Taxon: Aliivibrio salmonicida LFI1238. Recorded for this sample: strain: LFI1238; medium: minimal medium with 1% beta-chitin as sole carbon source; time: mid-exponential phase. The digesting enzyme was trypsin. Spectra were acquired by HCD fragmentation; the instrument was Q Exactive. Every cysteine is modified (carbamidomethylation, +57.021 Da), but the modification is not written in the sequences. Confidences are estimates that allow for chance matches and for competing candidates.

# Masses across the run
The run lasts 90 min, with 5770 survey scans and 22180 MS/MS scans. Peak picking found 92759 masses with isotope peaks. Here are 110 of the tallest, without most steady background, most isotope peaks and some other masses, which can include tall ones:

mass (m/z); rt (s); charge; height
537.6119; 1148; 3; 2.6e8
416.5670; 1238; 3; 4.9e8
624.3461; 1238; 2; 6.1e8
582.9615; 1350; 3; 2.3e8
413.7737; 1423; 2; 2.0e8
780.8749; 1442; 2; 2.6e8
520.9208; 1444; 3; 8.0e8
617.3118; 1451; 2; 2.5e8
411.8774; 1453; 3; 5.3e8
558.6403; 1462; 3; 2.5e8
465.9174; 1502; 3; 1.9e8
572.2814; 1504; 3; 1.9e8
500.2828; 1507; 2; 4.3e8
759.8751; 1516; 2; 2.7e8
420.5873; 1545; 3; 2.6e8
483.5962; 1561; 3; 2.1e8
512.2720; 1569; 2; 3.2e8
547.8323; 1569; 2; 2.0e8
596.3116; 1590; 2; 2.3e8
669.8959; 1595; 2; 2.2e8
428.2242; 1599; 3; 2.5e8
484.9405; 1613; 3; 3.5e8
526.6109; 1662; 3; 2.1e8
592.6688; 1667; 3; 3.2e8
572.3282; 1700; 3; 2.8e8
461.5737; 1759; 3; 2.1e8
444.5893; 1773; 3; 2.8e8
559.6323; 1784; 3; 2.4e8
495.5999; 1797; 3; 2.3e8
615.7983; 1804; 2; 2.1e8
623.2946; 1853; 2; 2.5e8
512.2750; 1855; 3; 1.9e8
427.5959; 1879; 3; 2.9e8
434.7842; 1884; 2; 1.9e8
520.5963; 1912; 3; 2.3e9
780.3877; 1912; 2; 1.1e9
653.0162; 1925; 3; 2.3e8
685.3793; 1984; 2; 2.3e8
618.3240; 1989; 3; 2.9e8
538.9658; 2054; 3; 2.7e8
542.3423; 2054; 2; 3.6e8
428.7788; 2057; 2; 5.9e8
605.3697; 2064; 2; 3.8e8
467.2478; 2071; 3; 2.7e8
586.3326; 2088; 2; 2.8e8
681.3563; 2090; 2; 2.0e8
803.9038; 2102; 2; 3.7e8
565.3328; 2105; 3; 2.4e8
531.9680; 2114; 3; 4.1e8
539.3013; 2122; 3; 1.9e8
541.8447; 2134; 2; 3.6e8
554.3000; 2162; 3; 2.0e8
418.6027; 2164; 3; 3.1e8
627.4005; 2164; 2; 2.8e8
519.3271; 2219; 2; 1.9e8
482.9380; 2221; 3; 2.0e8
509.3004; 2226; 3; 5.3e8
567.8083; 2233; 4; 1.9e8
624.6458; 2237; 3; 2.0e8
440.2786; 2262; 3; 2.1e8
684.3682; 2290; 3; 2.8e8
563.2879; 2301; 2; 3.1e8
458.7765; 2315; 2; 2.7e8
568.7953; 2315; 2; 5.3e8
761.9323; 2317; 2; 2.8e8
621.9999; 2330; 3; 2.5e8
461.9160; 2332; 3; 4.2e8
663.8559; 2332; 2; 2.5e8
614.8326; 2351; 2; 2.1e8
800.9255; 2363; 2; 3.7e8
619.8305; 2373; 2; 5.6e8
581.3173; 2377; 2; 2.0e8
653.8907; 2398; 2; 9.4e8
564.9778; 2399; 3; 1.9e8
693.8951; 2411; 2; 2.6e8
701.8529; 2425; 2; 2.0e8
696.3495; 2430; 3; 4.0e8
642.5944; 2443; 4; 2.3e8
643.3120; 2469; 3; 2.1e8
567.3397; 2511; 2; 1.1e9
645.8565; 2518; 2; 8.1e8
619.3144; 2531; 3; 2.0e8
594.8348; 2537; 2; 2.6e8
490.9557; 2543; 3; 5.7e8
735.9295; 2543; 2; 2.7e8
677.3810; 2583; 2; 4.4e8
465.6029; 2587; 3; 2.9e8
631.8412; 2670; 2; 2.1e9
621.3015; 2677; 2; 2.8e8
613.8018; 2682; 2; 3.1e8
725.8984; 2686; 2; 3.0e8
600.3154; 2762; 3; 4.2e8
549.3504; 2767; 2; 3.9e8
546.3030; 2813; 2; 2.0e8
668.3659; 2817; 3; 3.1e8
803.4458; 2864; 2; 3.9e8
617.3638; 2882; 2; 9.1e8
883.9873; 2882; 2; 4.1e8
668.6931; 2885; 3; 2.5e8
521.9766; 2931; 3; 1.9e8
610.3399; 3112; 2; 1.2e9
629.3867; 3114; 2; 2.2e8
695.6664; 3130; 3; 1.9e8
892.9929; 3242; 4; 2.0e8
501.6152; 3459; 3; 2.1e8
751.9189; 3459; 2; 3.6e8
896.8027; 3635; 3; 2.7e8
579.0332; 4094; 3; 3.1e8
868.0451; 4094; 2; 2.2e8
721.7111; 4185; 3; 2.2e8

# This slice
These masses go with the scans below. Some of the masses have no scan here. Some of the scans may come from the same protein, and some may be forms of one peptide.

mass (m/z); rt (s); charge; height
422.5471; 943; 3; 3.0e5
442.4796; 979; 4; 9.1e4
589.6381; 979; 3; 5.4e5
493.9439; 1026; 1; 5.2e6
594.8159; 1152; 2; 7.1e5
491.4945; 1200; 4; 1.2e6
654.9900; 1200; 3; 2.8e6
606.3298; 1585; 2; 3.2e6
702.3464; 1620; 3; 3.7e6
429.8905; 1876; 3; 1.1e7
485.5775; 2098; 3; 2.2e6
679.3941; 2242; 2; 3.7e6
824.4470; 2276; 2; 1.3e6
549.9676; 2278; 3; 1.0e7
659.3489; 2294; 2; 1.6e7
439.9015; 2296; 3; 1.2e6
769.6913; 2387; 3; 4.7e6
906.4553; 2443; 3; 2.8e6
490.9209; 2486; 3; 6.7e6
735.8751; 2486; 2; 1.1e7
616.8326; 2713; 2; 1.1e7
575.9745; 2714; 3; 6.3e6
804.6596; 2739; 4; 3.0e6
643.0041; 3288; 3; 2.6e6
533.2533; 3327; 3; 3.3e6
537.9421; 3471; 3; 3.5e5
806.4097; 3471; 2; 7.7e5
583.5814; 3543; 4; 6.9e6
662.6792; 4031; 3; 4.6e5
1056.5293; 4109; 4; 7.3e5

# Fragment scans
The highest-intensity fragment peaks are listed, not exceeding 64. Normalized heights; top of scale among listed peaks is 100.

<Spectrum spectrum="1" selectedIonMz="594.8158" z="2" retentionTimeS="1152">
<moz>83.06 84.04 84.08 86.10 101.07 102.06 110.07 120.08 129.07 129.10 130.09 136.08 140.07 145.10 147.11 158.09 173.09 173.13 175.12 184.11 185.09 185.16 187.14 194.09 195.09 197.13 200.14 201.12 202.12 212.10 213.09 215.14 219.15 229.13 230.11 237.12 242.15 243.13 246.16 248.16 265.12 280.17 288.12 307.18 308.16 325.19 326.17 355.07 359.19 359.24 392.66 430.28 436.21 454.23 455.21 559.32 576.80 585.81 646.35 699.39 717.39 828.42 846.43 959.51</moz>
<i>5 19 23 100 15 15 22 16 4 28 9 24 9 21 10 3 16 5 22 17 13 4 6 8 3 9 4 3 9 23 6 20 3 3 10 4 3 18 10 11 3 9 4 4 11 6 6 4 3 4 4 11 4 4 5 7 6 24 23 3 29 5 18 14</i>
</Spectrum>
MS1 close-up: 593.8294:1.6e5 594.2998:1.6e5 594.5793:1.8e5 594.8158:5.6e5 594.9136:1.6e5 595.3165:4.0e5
Ions assigned: 84.04 = immonium E-18, 86.10 = immonium L/I, 101.07 = a(1), 102.06 = immonium E, 158.09 = y(1)-17, 175.12 = y(1), 187.14 = int. TL-28, 197.13 = int. TL-18, 202.12 = a(2), 212.10 = b(2)-18, 213.09 = b(2)-17, 215.14 = int. TL, 229.13 = y(2)-17, 230.11 = b(2), 243.13 = int. LE, 246.16 = y(2), 280.17 = y(5)^2+, 288.12 = int. EAS, 325.19 = b(3)-18, 326.17 = b(3)-17, 359.24 = y(3), 430.28 = y(4), 454.23 = b(4)-18, 455.21 = b(4)-17, 559.32 = y(5), 585.81 = prec-18^2+, 646.35 = y(6), 717.39 = y(7), 828.42 = y(8)-18, 846.43 = y(8), 959.51 = y(9)
Best hit: QTLEASEAIAR, probability 0.99
Protein: N-succinylarginine dihydrolase (astB, B6EQ59)

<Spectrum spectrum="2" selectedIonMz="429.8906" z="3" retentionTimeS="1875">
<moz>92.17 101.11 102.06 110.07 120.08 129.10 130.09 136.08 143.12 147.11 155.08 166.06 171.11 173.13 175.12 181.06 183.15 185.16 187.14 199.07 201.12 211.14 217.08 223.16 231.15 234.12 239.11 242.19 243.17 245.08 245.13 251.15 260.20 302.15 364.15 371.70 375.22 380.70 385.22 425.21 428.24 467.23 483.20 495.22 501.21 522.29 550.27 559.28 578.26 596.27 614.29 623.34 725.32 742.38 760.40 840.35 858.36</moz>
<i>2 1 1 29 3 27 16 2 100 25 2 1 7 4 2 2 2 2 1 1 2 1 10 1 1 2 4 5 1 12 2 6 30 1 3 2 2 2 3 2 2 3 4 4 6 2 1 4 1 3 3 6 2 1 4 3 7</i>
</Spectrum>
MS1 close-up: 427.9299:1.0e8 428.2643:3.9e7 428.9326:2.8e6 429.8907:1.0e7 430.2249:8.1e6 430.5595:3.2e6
Ions assigned: 101.11 = immonium K, 102.06 = immonium E, 110.07 = immonium H, 120.08 = immonium F, 129.10 = y(1)-18, 130.09 = y(1)-17, 143.12 = a(2), 147.11 = y(1), 171.11 = b(2), 217.08 = int. DE-28, 223.16 = int. LH-28, 239.11 = int. HT, 242.19 = y(2)-18, 243.17 = y(2)-17, 245.08 = int. DE, 251.15 = int. LH, 260.20 = y(2), 364.15 = int. TFD, 371.70 = y(6)-18^2+, 375.22 = y(3), 380.70 = y(6)^2+, 428.24 = y(7)-18^2+, 495.22 = int. DELH, 501.21 = int. HTFD, 522.29 = y(4), 550.27 = y(9)-18^2+, 559.28 = y(9)^2+, 623.34 = y(5), 742.38 = y(6)-18, 760.40 = y(6)
Best hit: GIDELHTFDLK, probability 0.99
Protein: N-succinylarginine dihydrolase (astB, B6EQ59)

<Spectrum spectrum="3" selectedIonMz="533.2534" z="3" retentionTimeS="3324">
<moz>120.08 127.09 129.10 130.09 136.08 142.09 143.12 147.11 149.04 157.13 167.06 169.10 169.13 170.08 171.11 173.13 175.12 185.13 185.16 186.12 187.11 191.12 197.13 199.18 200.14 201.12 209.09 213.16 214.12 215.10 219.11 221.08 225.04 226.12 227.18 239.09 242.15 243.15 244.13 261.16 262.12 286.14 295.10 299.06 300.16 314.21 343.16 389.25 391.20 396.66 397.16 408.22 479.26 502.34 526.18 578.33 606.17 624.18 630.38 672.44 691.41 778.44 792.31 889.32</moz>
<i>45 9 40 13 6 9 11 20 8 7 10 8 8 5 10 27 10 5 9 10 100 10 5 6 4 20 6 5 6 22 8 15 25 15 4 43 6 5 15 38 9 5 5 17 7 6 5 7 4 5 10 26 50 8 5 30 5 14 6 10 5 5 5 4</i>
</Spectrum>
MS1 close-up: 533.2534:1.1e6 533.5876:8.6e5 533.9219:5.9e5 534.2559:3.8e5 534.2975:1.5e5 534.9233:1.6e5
Ions assigned: nothing assigned
Best hit: unidentified

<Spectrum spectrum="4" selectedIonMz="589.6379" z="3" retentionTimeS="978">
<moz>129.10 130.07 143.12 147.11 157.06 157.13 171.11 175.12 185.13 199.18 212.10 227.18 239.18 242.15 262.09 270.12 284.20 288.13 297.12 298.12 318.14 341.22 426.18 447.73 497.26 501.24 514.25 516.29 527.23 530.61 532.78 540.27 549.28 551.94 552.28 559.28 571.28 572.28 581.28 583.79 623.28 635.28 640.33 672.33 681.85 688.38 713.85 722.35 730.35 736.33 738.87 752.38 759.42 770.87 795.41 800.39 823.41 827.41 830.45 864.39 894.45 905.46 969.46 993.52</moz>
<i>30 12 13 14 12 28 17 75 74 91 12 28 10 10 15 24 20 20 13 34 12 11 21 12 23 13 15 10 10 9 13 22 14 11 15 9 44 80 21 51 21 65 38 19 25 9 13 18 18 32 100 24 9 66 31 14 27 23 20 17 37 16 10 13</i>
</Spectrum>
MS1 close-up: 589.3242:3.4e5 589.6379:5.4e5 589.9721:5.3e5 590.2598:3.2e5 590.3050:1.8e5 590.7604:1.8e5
Ions assigned: 175.12 = y(1), 199.18 = a(2), 227.18 = b(2), 341.22 = b(3), 501.24 = y(4), 514.25 = y(13)^3+, 540.27 = y(9)^2+, 551.94 = y(14)^3+, 552.28 = y(14)^3+ M+1, 572.28 = y(5), 583.79 = y(10)^2+, 640.33 = y(11)^2+, 681.85 = y(12)-64^2+, 713.85 = y(12)^2+, 738.87 = y(13)-64^2+, 770.87 = y(13)^2+, 795.41 = y(14)-64^2+, 827.41 = y(14)^2+
Best hit: ILNM(+15.99)ISHRVDAPNDR, probability 0.99
Protein: TorCAD operon transcriptional regulatory protein TorR (torR, B6EH88)
Likely also present: IAVAAGSM(+15.99)WKK (2+, m/z 589.32): 147.11 = y(1), 185.13 = b(2), 284.20 = b(3), 752.38 = y(6), 823.41 = y(7), 894.45 = y(8), 993.52 = y(9)

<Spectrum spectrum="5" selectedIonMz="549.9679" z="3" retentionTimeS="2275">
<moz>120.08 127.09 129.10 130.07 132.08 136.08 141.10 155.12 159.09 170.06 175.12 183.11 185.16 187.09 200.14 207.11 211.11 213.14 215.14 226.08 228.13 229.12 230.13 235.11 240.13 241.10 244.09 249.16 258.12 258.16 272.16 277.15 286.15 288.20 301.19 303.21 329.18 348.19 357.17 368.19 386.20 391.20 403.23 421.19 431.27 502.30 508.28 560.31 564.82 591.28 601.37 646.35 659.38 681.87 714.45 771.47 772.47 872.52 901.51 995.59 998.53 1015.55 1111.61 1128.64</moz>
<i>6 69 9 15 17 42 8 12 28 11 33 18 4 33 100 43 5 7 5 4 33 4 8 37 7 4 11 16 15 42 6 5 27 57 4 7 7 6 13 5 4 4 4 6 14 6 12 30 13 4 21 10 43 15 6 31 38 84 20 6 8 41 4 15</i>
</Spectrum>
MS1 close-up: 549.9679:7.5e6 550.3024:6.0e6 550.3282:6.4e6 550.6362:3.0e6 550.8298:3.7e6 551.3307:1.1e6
Ions assigned: 136.08 = immonium Y, 159.09 = immonium W, 175.12 = y(1), 258.16 = a(2), 286.15 = b(2), 303.21 = y(2), 348.19 = int. AYL, 357.17 = int. LNE, 391.20 = int. YLN, 421.19 = int. WAY, 431.27 = y(3), 508.28 = y(8)^2+, 560.31 = y(4), 564.82 = y(9)^2+, 646.35 = y(10)^2+, 659.38 = y(5), 681.87 = y(11)^2+, 772.47 = y(6), 901.51 = y(7), 998.53 = y(8)-17, 1015.55 = y(8), 1111.61 = y(9)-17, 1128.64 = y(9)
Best hit: VWAYLNELVEQKR, probability 0.98
Protein: N-succinylarginine dihydrolase (astB, B6EQ59)
Likely also present: NITGIVVDLR (2+, m/z 550.33): 228.13 = b(2), 288.20 = y(2), 329.18 = b(3), 386.20 = b(4), 403.23 = y(3), 502.30 = y(4), 601.37 = y(5), 714.45 = y(6), 771.47 = y(7), 872.52 = y(8)

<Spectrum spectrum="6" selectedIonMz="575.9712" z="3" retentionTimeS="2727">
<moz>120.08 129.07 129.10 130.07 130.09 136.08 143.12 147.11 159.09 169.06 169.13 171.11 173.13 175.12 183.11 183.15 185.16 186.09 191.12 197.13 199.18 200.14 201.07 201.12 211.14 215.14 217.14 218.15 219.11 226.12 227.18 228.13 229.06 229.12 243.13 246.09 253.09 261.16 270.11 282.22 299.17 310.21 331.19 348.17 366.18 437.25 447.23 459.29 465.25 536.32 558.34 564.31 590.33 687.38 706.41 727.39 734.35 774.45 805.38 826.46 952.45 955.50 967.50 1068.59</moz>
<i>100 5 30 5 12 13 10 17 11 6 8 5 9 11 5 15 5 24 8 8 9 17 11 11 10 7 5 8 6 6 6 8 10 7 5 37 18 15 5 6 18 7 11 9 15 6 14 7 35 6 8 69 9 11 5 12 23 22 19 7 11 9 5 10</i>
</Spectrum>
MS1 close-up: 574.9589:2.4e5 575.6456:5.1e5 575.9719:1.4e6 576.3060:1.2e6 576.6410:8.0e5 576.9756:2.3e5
Ions assigned: 120.08 = immonium F, 129.07 = int. AG, 129.10 = y(1)-18, 130.09 = y(1)-17, 147.11 = y(1), 159.09 = immonium W, 169.13 = int. VP-28, 183.15 = int. PL-28, 191.12 = int. FA-28, 197.13 = int. VP, 201.12 = int. DL-28, 211.14 = int. PL, 219.11 = int. FA, 229.12 = int. DL, 253.09 = b(2), 261.16 = y(2), 310.21 = int. VPL, 331.19 = b(6)^2+, 348.17 = b(3)-18, 366.18 = b(3), 437.25 = a(4), 447.23 = y(3), 465.25 = b(4), 536.32 = a(5), 564.31 = b(5), 734.35 = y(6), 774.45 = b(7), 805.38 = y(7), 952.45 = y(8)
Best hit: HDLVVPLFAGTEWNK, probability 0.99
Protein: O-antigen length determinant protein (wzz, B6EPI3)
Likely also present: MNIGQILEVHMGLAAK (3+, m/z 575.65): 218.15 = y(2), 246.09 = b(2), 459.29 = y(5), 590.33 = y(6), 727.39 = y(7), 826.46 = y(8), 955.50 = y(9), 1068.59 = y(10)

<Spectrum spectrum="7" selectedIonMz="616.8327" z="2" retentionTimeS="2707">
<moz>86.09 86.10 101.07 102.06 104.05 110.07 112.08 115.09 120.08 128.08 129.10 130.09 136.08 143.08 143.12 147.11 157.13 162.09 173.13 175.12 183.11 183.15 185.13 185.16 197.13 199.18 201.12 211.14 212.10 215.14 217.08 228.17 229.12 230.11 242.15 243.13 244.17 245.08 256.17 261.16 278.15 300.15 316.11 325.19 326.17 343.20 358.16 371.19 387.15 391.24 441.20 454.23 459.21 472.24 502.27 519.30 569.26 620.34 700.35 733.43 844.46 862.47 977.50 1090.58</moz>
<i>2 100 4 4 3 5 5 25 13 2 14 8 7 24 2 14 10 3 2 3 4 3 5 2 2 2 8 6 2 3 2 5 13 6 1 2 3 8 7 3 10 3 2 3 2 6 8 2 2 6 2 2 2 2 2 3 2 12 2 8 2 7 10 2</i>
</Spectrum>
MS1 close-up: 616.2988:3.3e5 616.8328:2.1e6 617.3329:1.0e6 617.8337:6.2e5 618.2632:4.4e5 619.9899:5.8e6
Ions assigned: 86.10 = immonium L/I, 101.07 = immonium Q, 102.06 = immonium E, 104.05 = immonium M, 115.09 = a(2), 129.10 = y(1)-18, 130.09 = y(1)-17, 143.08 = b(2), 147.11 = y(1), 157.13 = int. AL-28, 185.13 = int. AL, 197.13 = int. LT-18, 201.12 = int. LD-28, 212.10 = int. TQ-18, 215.14 = int. LT, 217.08 = int. DE-28, 228.17 = a(3), 229.12 = int. LD, 230.11 = int. TQ, 242.15 = int. QI, 243.13 = int. EL, 245.08 = int. DE, 256.17 = b(3), 278.15 = y(2), 300.15 = int. ALD, 343.20 = a(4), 358.16 = int. LDE, 371.19 = b(4), 391.24 = y(3), 459.21 = int. DELT, 472.24 = int. ELTQ, 502.27 = y(4)-17, 519.30 = y(4), 620.34 = y(5), 733.43 = y(6), 844.46 = y(7)-18, 862.47 = y(7), 977.50 = y(8), 1090.58 = y(9)
Best hit: AALDELTQIMK, probability 0.99
Protein: N-succinylarginine dihydrolase (astB, B6EQ59)

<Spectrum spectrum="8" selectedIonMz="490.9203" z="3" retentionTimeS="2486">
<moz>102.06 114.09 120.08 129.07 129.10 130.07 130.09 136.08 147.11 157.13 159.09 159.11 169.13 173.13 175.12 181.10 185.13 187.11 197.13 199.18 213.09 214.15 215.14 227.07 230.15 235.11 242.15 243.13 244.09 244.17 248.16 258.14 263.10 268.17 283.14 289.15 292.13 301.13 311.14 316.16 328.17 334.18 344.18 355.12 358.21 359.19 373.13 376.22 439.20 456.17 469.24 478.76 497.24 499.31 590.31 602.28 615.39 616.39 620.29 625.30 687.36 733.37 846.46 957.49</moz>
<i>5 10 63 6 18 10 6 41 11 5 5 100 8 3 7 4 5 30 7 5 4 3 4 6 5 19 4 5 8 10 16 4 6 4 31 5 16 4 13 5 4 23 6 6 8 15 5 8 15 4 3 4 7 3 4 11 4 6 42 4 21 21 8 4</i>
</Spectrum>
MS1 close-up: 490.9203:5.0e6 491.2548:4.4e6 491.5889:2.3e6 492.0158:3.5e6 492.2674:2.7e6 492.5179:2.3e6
Ions assigned: 102.06 = immonium E, 120.08 = immonium F, 129.10 = y(1)-18, 130.09 = y(1)-17, 136.08 = immonium Y, 147.11 = y(1), 159.11 = a(2), 187.11 = b(2), 214.15 = int. QL-28, 215.14 = int. IE-28, 230.15 = y(2)-18, 242.15 = int. QL, 243.13 = int. IE, 244.09 = int. DQ, 248.16 = y(2), 283.14 = int. FY-28, 292.13 = int. YQ, 311.14 = int. FY, 316.16 = b(3)-18, 334.18 = b(3), 355.12 = int. EDQ-18, 358.21 = y(3)-18, 359.19 = y(3)-17, 373.13 = int. EDQ, 376.22 = y(3), 439.20 = int. FYQ, 469.24 = a(4), 478.76 = y(8)-18^2+, 497.24 = b(4), 602.28 = y(5)-18, 620.29 = y(5), 625.30 = b(5), 733.37 = y(6), 846.46 = y(7), 957.49 = y(8)-17
Best hit: SVFYQLIEDQTK, probability 0.99
Protein: O-antigen length determinant protein (wzz, B6EPI3)

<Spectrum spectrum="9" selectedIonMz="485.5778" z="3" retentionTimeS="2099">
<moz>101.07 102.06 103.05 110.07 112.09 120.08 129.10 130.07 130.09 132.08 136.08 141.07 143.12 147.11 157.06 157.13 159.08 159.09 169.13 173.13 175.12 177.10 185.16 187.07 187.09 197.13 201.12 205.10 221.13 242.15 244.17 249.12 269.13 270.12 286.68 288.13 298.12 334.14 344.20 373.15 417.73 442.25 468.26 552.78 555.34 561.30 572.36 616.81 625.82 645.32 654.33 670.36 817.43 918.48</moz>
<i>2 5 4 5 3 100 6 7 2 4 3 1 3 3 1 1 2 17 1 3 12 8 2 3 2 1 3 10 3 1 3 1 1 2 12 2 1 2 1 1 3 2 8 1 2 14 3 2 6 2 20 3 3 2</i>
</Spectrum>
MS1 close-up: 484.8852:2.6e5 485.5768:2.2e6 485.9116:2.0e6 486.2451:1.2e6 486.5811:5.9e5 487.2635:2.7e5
Ions assigned: 101.07 = immonium Q, 102.06 = immonium E, 112.09 = immonium R-17, 120.08 = immonium F, 159.08 = int. GE-28, 159.09 = immonium W, 175.12 = y(1), 177.10 = a(2), 187.07 = int. GE, 187.09 = b(2)-18, 205.10 = b(2), 221.13 = int. TF-28, 242.15 = int. IQ, 249.12 = int. TF, 270.12 = int. WT-18, 286.68 = y(4)^2+, 288.13 = int. WT, 334.14 = b(3), 344.20 = y(5)^2+, 373.15 = int. GEW, 417.73 = y(6)^2+, 442.25 = y(3)-17, 468.26 = y(7)^2+, 552.78 = y(8)-17^2+, 555.34 = y(4)-17, 561.30 = y(8)^2+, 572.36 = y(4), 616.81 = y(9)-18^2+, 625.82 = y(9)^2+, 645.32 = y(10)-18^2+, 654.33 = y(10)^2+, 670.36 = y(5)-17, 817.43 = y(6)-17, 918.48 = y(7)-17
Best hit: FGEWTFDIQRR, probability 0.99
Protein: TorCAD operon transcriptional regulatory protein TorR (torR, B6EH88)

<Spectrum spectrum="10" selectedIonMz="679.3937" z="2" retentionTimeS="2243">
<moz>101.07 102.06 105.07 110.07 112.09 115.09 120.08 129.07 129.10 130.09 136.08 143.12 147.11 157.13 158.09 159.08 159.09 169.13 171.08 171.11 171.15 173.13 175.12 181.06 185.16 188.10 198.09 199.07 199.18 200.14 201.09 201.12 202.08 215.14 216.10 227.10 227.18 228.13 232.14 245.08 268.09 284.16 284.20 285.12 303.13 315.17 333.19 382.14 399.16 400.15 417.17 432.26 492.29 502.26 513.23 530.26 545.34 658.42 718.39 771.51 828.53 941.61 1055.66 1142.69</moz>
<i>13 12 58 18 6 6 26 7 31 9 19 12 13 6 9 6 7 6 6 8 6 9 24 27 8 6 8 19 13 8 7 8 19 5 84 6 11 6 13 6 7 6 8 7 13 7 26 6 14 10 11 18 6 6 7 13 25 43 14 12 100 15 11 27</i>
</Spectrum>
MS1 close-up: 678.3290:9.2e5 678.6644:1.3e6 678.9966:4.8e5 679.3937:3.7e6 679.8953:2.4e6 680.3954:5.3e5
Ions assigned: 101.07 = immonium Q, 112.09 = immonium R-17, 143.12 = int. IG-28, 158.09 = y(1)-17, 159.08 = int. TG, 171.11 = int. IG, 173.13 = int. VT-28, 175.12 = y(1), 188.10 = a(2), 198.09 = b(2)-18, 199.07 = b(2)-17, 199.18 = int. II-28, 200.14 = int. NI-28, 201.12 = int. VT, 202.08 = int. SN, 216.10 = b(2), 227.18 = int. II, 228.13 = int. NI, 232.14 = y(2), 284.20 = int. IGI, 285.12 = b(3)-18, 303.13 = b(3), 315.17 = int. SNI, 333.19 = y(3), 399.16 = b(4)-18, 400.15 = b(4)-17, 417.17 = b(4), 432.26 = y(4), 502.26 = a(5), 513.23 = b(5)-17, 530.26 = b(5), 545.34 = y(5), 658.42 = y(6), 771.51 = y(7), 828.53 = y(8), 941.61 = y(9), 1055.66 = y(10), 1142.69 = y(11)
Best hit: SQSNIGIILVTGR, probability 0.99
Protein: TorCAD operon transcriptional regulatory protein TorR (torR, B6EH88)

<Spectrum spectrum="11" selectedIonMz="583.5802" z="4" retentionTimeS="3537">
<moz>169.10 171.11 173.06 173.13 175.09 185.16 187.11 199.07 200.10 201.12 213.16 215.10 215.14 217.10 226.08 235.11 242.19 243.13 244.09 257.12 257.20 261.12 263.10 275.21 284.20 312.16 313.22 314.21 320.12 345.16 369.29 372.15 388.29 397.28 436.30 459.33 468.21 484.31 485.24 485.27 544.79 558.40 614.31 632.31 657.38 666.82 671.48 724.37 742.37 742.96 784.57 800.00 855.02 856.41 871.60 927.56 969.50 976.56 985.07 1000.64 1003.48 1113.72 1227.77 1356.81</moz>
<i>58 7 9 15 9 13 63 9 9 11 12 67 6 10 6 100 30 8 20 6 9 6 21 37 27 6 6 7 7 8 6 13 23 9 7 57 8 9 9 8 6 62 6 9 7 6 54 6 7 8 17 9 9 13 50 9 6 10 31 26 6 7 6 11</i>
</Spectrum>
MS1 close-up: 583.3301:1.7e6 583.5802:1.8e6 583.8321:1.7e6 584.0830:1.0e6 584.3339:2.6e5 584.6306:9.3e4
Ions assigned: nothing assigned
Best hit: none found

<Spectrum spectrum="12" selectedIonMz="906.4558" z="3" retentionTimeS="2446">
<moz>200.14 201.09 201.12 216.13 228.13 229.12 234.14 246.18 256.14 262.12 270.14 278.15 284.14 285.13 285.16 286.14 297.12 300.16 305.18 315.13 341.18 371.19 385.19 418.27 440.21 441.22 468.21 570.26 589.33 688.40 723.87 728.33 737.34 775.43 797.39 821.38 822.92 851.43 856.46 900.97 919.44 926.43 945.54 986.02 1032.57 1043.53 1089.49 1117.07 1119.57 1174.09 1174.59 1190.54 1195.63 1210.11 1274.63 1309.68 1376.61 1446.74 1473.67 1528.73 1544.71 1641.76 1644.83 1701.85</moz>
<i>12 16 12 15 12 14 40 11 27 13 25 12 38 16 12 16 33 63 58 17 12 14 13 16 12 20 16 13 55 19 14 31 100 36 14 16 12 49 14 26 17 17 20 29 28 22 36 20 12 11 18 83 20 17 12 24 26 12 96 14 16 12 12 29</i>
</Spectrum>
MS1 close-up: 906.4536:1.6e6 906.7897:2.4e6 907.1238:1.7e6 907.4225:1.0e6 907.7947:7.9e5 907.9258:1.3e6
Ions assigned: 200.14 = int. NI-28, 201.09 = int. EA, 201.12 = y(4)-17^2+, 216.13 = y(2)-18, 228.13 = int. NI, 229.12 = int. VE, 234.14 = y(2), 262.12 = int. NF, 285.16 = int. GNI, 286.14 = int. DGL, 297.12 = int. EAN-18, 300.16 = b(3), 305.18 = y(3), 315.13 = int. EAN, 371.19 = b(4), 418.27 = y(4), 468.21 = b(5)-17, 589.33 = y(6), 688.40 = y(7), 723.87 = y(14)^2+, 775.43 = y(8), 822.92 = y(16)^2+, 851.43 = y(17)^2+, 900.97 = y(18)^2+, 945.54 = y(10), 986.02 = y(20)^2+, 1032.57 = y(11), 1043.53 = y(21)^2+, 1117.07 = y(22)^2+, 1174.09 = y(23)^2+, 1174.59 = y(23)^2+ M+1, 1195.63 = y(12), 1309.68 = y(13), 1446.74 = y(14), 1644.83 = y(16), 1701.85 = y(17)
Best hit: AVEANFDGLVGPTHNYSGLSVGNIASK, probability 0.99
Protein: N-succinylarginine dihydrolase (astB, B6EQ59)

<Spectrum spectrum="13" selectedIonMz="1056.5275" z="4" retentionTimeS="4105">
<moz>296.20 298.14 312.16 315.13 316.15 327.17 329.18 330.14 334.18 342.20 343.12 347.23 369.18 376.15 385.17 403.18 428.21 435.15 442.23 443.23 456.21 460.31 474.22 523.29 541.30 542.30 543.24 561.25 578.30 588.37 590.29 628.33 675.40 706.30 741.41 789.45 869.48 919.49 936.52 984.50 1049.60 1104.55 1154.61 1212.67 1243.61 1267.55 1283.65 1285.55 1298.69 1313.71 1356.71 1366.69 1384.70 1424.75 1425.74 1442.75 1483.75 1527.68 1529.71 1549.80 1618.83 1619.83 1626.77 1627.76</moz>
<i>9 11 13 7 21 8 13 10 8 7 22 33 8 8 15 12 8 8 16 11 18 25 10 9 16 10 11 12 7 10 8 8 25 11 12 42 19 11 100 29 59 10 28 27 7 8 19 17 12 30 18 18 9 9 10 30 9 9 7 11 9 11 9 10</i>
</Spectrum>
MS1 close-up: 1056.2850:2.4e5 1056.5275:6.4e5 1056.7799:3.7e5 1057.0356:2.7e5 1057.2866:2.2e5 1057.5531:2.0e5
Ions assigned: 298.14 = b(3)-18, 315.13 = int. QDA, 316.15 = b(3), 329.18 = int. SLQ, 330.14 = int. NSQ, 342.20 = int. VIE, 347.23 = y(3), 385.17 = b(4)-18, 403.18 = b(4), 428.21 = int. LQDA, 442.23 = int. PTDK, 443.23 = int. NSQL, 456.21 = b(5)-18, 460.31 = y(4), 474.22 = b(5), 541.30 = int. PTDKV, 543.24 = b(6)-18, 561.25 = b(6), 588.37 = y(5), 628.33 = int. PTDKVS, 675.40 = y(6), 706.30 = b(7)-18, 789.45 = y(7), 919.49 = y(8)-17, 936.52 = y(8), 1049.60 = y(9), 1212.67 = y(10), 1267.55 = b(13)-18, 1298.69 = y(23)^2+, 1313.71 = y(11), 1424.75 = y(12)-18, 1425.74 = y(12)-17, 1442.75 = y(12), 1527.68 = b(15), 1626.77 = b(16), 1627.76 = b(16) M+1
Best hit: SDLSASYGSGFNVIEVPTDKVSLQDAVETYLFNSQLVTK picked at isotope +1, probability 0.60 / SDLSASYGSGFNVIEVPTDKVSLQ(+0.98)DAVETYLFNSQLVTK, probability 0.15 / SDLSASYGSGFN(+0.98)VIEVPTDKVSLQDAVETYLFNSQLVTK, probability 0.15
Deamidation and a 13C precursor both add about 1 Da.
Protein: N-succinylarginine dihydrolase (astB, B6EQ59)

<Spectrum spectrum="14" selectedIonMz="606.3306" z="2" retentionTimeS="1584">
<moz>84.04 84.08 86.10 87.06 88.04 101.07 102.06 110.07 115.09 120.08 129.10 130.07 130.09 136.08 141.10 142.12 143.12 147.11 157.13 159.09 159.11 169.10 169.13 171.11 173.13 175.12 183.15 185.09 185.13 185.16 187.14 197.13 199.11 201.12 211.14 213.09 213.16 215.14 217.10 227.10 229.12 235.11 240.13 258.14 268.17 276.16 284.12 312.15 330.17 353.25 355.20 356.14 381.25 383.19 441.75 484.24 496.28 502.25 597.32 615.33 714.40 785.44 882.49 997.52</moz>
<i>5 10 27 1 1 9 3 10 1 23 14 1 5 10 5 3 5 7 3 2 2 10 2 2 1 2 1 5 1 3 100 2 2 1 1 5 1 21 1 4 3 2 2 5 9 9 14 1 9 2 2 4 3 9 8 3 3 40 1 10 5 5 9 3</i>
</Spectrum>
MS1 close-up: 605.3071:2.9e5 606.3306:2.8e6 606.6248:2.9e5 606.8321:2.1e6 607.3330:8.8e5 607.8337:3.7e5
Ions assigned: 84.04 = immonium E-18, 84.08 = immonium K-17, 86.10 = immonium L/I, 88.04 = immonium D, 102.06 = immonium E, 129.10 = y(1)-18, 130.09 = y(1)-17, 141.10 = int. PA-28, 143.12 = int. AV-28, 147.11 = y(1), 169.10 = int. PA, 171.11 = int. AV, 183.15 = int. IP-28, 185.09 = int. DP-28, 185.16 = int. VI-28, 187.14 = a(2), 197.13 = b(2)-18, 199.11 = int. PE-28, 201.12 = int. ID-28, 211.14 = int. IP, 213.09 = int. DP, 213.16 = int. VI, 215.14 = b(2), 227.10 = int. PE, 229.12 = int. ID, 258.14 = y(2)-18, 268.17 = int. PAV, 276.16 = y(2), 284.12 = int. DPA, 312.15 = b(3)-18, 330.17 = b(3), 356.14 = int. PEE, 381.25 = int. PAVI, 383.19 = int. DPAV, 441.75 = y(8)^2+, 484.24 = y(4)-18, 502.25 = y(4), 597.32 = b(6), 615.33 = y(5), 714.40 = y(6), 785.44 = y(7), 882.49 = y(8), 997.52 = y(9)
Best hit: TIDPAVIPEEK, probability 0.99
Protein: O-antigen length determinant protein (wzz, B6EPI3)

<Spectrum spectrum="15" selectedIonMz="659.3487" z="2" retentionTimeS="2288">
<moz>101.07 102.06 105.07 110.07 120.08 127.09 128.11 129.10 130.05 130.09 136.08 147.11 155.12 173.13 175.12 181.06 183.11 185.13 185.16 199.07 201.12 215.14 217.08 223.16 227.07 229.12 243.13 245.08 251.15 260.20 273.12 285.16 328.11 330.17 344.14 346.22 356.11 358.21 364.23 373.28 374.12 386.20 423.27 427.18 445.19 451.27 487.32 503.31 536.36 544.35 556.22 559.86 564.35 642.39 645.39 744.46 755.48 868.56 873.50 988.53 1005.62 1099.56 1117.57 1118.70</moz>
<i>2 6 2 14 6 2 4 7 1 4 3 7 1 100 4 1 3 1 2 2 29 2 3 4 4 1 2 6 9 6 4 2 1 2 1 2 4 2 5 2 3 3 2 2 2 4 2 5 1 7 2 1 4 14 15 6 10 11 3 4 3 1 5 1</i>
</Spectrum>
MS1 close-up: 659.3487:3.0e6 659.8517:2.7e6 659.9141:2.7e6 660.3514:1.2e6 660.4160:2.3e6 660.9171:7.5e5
Ions assigned: 102.06 = immonium E, 129.10 = y(1)-18, 130.09 = y(1)-17, 147.11 = y(1), 173.13 = a(2), 183.11 = b(2)-18, 201.12 = b(2), 215.14 = int. IE-28, 217.08 = int. ED-28, 227.07 = int. ED-18, 229.12 = int. EV, 243.13 = int. IE, 245.08 = int. ED, 260.20 = y(2), 273.12 = int. TGN, 285.16 = int. GNI, 330.17 = b(3), 344.14 = int. DEV, 356.11 = int. EDE-18, 373.28 = y(3), 374.12 = int. EDE, 386.20 = int. TGNI, 427.18 = b(4)-18, 445.19 = b(4), 487.32 = y(4), 544.35 = y(5), 556.22 = b(5)-18, 645.39 = y(6), 744.46 = y(7), 873.50 = y(8), 988.53 = y(9), 1099.56 = y(10)-18, 1117.57 = y(10)
Best hit: SIEDEVTGNILK, probability 0.99
Protein: N-succinylarginine dihydrolase (astB, B6EQ59)
Likely also present: TVLHLIPSGILR (2+, m/z 659.91): 175.12 = y(1), 451.27 = b(4), 564.35 = b(5), 642.39 = y(6), 755.48 = y(7), 868.56 = y(8), 1005.62 = y(9), 1118.70 = y(10)

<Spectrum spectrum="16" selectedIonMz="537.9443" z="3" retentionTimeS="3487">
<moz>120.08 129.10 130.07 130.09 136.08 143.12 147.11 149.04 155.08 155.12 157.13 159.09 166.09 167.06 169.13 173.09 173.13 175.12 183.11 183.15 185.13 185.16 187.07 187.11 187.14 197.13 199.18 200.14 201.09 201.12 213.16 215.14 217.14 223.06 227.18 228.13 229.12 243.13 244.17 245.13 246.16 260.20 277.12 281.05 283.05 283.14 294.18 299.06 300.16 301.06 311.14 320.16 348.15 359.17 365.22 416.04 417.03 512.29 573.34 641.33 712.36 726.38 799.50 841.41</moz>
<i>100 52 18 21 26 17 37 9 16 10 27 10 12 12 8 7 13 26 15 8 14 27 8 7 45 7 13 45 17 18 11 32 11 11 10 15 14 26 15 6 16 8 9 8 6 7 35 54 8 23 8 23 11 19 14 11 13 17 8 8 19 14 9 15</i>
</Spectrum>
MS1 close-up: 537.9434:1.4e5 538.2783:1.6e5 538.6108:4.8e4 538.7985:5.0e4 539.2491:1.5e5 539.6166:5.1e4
Ions assigned: 120.08 = immonium F, 129.10 = y(1)-18, 130.09 = y(1)-17, 147.11 = y(1), 183.11 = y(3)^2+, 200.14 = a(2), 228.13 = b(2), 294.18 = y(2), 300.16 = int. AEV, 348.15 = int. AEF, 359.17 = b(3), 365.22 = y(3), 512.29 = y(4), 641.33 = y(5), 712.36 = y(6), 841.41 = y(7)
Best hit: NLMLAEVEAEFAFK, probability 0.90
Protein: O-antigen length determinant protein (wzz, B6EPI3)

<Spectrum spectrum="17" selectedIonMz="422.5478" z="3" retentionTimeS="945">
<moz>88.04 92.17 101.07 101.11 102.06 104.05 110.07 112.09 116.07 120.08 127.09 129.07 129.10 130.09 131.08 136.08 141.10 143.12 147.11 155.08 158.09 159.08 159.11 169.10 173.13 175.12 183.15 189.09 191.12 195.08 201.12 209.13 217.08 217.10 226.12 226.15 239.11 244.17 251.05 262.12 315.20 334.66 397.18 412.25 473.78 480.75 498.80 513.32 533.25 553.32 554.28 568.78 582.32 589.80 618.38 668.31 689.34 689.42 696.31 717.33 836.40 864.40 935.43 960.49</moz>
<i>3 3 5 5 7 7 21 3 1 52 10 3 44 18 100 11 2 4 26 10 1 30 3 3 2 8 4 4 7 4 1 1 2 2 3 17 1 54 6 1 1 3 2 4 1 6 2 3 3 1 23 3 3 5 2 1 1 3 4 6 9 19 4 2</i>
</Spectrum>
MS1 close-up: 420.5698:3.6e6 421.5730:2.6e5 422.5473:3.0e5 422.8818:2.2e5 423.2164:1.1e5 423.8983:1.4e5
Ions assigned: 88.04 = immonium D, 101.11 = immonium K, 112.09 = immonium R-17, 120.08 = immonium F, 129.10 = y(1)-18, 130.09 = y(1)-17, 131.08 = a(2), 136.08 = immonium Y, 141.10 = int. PA-28, 147.11 = y(1), 159.08 = b(2), 169.10 = int. PA, 226.15 = y(2)-18, 244.17 = y(2), 262.12 = int. FN, 315.20 = y(3), 412.25 = y(4), 480.75 = y(8)^2+, 533.25 = int. FNDR, 554.28 = y(9)^2+, 589.80 = y(10)^2+, 960.49 = y(8)
Best hit: SAFNDRYPAPK, probability 0.99
Protein: N-succinylarginine dihydrolase (astB, B6EQ59)

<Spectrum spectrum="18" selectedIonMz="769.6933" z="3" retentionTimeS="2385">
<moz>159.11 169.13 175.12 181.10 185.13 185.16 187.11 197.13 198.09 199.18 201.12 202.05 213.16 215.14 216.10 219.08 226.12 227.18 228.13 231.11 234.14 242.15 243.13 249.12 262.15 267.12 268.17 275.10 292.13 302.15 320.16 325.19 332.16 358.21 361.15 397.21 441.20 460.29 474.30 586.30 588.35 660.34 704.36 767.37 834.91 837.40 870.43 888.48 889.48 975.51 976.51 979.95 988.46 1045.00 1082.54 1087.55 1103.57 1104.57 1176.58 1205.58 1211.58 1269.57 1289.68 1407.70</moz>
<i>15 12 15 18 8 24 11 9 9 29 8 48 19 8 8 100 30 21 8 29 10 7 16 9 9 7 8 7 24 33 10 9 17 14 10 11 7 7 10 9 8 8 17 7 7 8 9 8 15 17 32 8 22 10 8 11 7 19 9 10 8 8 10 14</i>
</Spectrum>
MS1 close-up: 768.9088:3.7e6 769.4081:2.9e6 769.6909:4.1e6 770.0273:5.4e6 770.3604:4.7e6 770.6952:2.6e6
Ions assigned: nothing assigned
Best hit: unknown

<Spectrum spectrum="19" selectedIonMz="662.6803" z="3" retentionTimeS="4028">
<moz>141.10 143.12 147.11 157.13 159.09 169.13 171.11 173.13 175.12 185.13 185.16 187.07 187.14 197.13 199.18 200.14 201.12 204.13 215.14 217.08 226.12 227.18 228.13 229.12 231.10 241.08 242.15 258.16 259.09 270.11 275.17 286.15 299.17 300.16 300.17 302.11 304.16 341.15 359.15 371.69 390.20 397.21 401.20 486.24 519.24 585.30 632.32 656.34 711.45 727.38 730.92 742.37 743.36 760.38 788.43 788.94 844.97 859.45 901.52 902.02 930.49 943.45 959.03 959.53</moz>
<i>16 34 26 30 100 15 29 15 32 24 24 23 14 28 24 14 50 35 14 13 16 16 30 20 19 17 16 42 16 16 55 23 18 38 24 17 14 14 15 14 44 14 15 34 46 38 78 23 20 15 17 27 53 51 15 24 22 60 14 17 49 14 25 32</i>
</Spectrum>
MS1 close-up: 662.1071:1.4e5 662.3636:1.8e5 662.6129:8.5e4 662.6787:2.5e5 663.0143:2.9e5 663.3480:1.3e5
Ions assigned: nothing assigned
Best hit: no peptide assigned

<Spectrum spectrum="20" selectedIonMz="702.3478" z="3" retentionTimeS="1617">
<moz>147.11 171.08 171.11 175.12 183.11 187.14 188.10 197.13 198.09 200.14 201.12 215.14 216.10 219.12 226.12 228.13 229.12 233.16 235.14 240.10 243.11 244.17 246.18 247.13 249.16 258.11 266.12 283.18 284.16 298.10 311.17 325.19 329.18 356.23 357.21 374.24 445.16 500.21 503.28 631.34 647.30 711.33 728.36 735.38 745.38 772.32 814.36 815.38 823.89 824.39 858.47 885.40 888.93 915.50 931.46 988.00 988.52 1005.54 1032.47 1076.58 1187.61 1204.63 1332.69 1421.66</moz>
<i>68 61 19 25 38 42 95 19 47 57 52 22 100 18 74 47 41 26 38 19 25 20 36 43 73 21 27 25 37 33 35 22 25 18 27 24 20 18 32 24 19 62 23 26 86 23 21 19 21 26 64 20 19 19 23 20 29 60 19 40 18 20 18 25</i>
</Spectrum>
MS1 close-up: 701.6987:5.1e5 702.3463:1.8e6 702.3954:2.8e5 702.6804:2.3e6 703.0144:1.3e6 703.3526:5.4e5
Ions assigned: 147.11 = y(1), 187.14 = int. TL-28, 188.10 = a(2), 197.13 = int. TL-18, 198.09 = b(2)-18, 200.14 = int. LN-28, 215.14 = int. TL, 216.10 = b(2), 228.13 = int. LN, 240.10 = int. QE-18, 243.11 = int. NQ, 246.18 = y(2), 258.11 = int. QE, 266.12 = int. HQ, 298.10 = int. CH, 311.17 = b(3)-18, 329.18 = b(3), 356.23 = y(3)-18, 357.21 = y(3)-17, 374.24 = y(3), 445.16 = int. FCH, 500.21 = int. NQEQ, 503.28 = y(4), 631.34 = y(5), 728.36 = y(6)-17, 735.38 = y(12)^2+, 745.38 = y(6), 858.47 = y(7), 888.93 = y(14)^2+, 1005.54 = y(8), 1076.58 = y(9), 1187.61 = y(10)-17, 1204.63 = y(10), 1332.69 = y(11)
Best hit: NTLFCHQQAFLNQEQVK, probability 0.99
Protein: N-succinylarginine dihydrolase (astB, B6EQ59)

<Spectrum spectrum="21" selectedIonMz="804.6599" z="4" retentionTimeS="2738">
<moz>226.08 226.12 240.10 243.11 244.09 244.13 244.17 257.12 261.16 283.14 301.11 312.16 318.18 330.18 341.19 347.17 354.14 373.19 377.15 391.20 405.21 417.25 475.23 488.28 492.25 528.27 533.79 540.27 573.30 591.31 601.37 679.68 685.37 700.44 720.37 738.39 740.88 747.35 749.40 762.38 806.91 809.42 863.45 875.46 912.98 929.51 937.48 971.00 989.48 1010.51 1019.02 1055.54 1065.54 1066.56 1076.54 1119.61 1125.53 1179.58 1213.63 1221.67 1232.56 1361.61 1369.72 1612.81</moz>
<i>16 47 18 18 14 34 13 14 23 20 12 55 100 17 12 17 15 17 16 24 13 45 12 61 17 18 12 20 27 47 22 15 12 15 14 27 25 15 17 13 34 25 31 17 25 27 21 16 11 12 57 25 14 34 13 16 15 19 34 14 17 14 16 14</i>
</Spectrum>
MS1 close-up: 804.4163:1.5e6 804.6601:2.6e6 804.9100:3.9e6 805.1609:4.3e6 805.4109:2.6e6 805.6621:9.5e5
Ions assigned: 226.12 = b(2)-18, 243.11 = int. QN, 244.09 = int. DQ, 244.13 = b(2), 257.12 = int. QQ, 261.16 = y(2), 301.11 = int. DQG, 312.16 = int. PDV, 318.18 = y(3), 347.17 = int. FAQ, 373.19 = b(3)-18, 391.20 = b(3), 405.21 = b(7)^2+, 417.25 = y(4), 475.23 = int. FAQQ, 488.28 = y(5), 492.25 = b(4), 533.79 = y(10)^2+, 540.27 = int. PDVID, 573.30 = b(5)-18, 591.31 = b(5), 601.37 = y(6), 679.68 = y(19)^3+, 685.37 = y(13)^2+, 700.44 = y(7), 720.37 = b(6)-18, 738.39 = b(6), 740.88 = y(14)-17^2+, 749.40 = y(14)^2+, 806.91 = y(15)^2+, 809.42 = b(7), 863.45 = y(16)^2+, 912.98 = y(17)^2+, 929.51 = y(9), 937.48 = b(8), 1010.51 = y(19)-17^2+, 1019.02 = y(19)^2+, 1065.54 = b(9), 1066.56 = y(10), 1179.58 = b(10), 1213.63 = y(11), 1369.72 = y(13), 1612.81 = y(15)
Best hit: DKFTVFAQQNPDVIDQGVFHNDVIAVGNK, probability 0.99
Protein: N-succinylarginine dihydrolase (astB, B6EQ59)

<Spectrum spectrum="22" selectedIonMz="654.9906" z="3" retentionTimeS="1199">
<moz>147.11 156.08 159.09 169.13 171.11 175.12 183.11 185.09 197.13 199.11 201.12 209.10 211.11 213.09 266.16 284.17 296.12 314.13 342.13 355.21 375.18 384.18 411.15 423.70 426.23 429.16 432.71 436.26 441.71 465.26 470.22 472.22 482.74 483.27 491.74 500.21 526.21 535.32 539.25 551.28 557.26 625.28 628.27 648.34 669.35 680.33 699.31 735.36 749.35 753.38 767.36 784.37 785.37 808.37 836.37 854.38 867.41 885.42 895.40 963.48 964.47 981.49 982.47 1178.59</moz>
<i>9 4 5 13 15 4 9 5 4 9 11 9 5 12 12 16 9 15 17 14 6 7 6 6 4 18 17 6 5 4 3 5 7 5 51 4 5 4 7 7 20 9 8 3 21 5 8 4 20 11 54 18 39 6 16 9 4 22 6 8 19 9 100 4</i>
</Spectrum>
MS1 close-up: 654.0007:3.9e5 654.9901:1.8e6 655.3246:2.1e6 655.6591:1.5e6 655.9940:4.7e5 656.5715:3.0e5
Ions assigned: 147.11 = y(1), 159.09 = immonium W, 169.13 = int. PV-28, 171.11 = int. PT-28, 185.09 = int. SP, 197.13 = int. PV, 199.11 = int. PT, 201.12 = a(2), 209.10 = int. AH, 211.11 = b(2)-18, 213.09 = int. PD, 266.16 = y(2)-18, 284.17 = y(2), 296.12 = int. ESP-18, 314.13 = int. ESP, 342.13 = int. PDE, 355.21 = y(3), 384.18 = b(7)-18^2+, 429.16 = int. PDES, 432.71 = b(8)-18^2+, 436.26 = b(4)-18, 441.71 = b(8)^2+, 465.26 = y(4)-18, 470.22 = int. KPDE, 482.74 = b(9)-17^2+, 483.27 = y(4), 491.74 = y(8)^2+, 500.21 = int. PTDW, 526.21 = int. PDESP, 551.28 = b(5)-18, 625.28 = int. PDESPV, 628.27 = int. PTDWQ, 669.35 = y(5), 680.33 = b(6)-18, 699.31 = int. PTDWQA, 767.36 = b(7)-18, 784.37 = y(6), 785.37 = b(7), 867.41 = y(7)-18, 885.42 = y(7), 963.48 = b(9)-18, 964.47 = b(9)-17, 981.49 = b(9), 982.47 = y(8), 1178.59 = y(10)
Best hit: EVKPDESPVPTDWQAHK, probability 0.99
Protein: O-antigen length determinant protein (wzz, B6EPI3)

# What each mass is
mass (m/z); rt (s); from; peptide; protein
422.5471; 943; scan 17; SAFNDRYPAPK; astB
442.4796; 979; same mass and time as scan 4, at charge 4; ILNM(+15.99)ISHRVDAPNDR; torR
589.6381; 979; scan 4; ILNM(+15.99)ISHRVDAPNDR; torR
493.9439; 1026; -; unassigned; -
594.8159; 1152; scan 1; QTLEASEAIAR; astB
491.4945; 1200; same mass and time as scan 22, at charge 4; EVKPDESPVPTDWQAHK; wzz
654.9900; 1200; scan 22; EVKPDESPVPTDWQAHK; wzz
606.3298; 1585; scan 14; TIDPAVIPEEK; wzz
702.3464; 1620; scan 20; NTLFCHQQAFLNQEQVK; astB
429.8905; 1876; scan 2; GIDELHTFDLK; astB
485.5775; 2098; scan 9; FGEWTFDIQRR; torR
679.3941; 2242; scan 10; SQSNIGIILVTGR; torR
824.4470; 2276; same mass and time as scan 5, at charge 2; VWAYLNELVEQKR; astB
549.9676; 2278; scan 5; VWAYLNELVEQKR; astB
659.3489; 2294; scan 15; SIEDEVTGNILK; astB
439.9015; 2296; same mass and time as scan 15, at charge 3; SIEDEVTGNILK; astB
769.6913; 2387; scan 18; unassigned; -
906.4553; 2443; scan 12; AVEANFDGLVGPTHNYSGLSVGNIASK; astB
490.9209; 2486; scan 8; SVFYQLIEDQTK; wzz
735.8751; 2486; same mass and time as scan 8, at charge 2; SVFYQLIEDQTK; wzz
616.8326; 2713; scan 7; AALDELTQIMK; astB
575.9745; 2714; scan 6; HDLVVPLFAGTEWNK; wzz
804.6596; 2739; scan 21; DKFTVFAQQNPDVIDQGVFHNDVIAVGNK; astB
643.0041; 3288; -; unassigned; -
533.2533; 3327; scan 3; unassigned; -
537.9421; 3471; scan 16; NLMLAEVEAEFAFK; wzz
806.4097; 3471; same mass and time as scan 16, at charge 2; NLMLAEVEAEFAFK; wzz
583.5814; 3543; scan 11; unassigned; -
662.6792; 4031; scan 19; unassigned; -
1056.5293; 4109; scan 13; SDLSASYGSGFNVIEVPTDKVSLQDAVETYLFNSQLVTK picked at isotope +1 (uncertain); astB

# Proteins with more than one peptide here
- Scans 1, 2, 5, 7, 12, 13, 15, 17, 20 and 21: 10 peptides of N-succinylarginine dihydrolase (astB, B6EQ59). These scans cover residues 3-29, 139-150, 199-209, 215-225, 231-315, 334-357 and 425-435 of its 444 residues.
- Scans 4, 9 and 10: 3 peptides of TorCAD operon transcriptional regulatory protein TorR (torR, B6EH88). These scans cover residues 70-82, 137-147 and 182-196 of its 232 residues.
- Scans 6, 8, 14, 16 and 22: 5 peptides of O-antigen length determinant protein (wzz, B6EPI3). These scans cover residues 125-139, 161-177 and 250-286 of its 325 residues.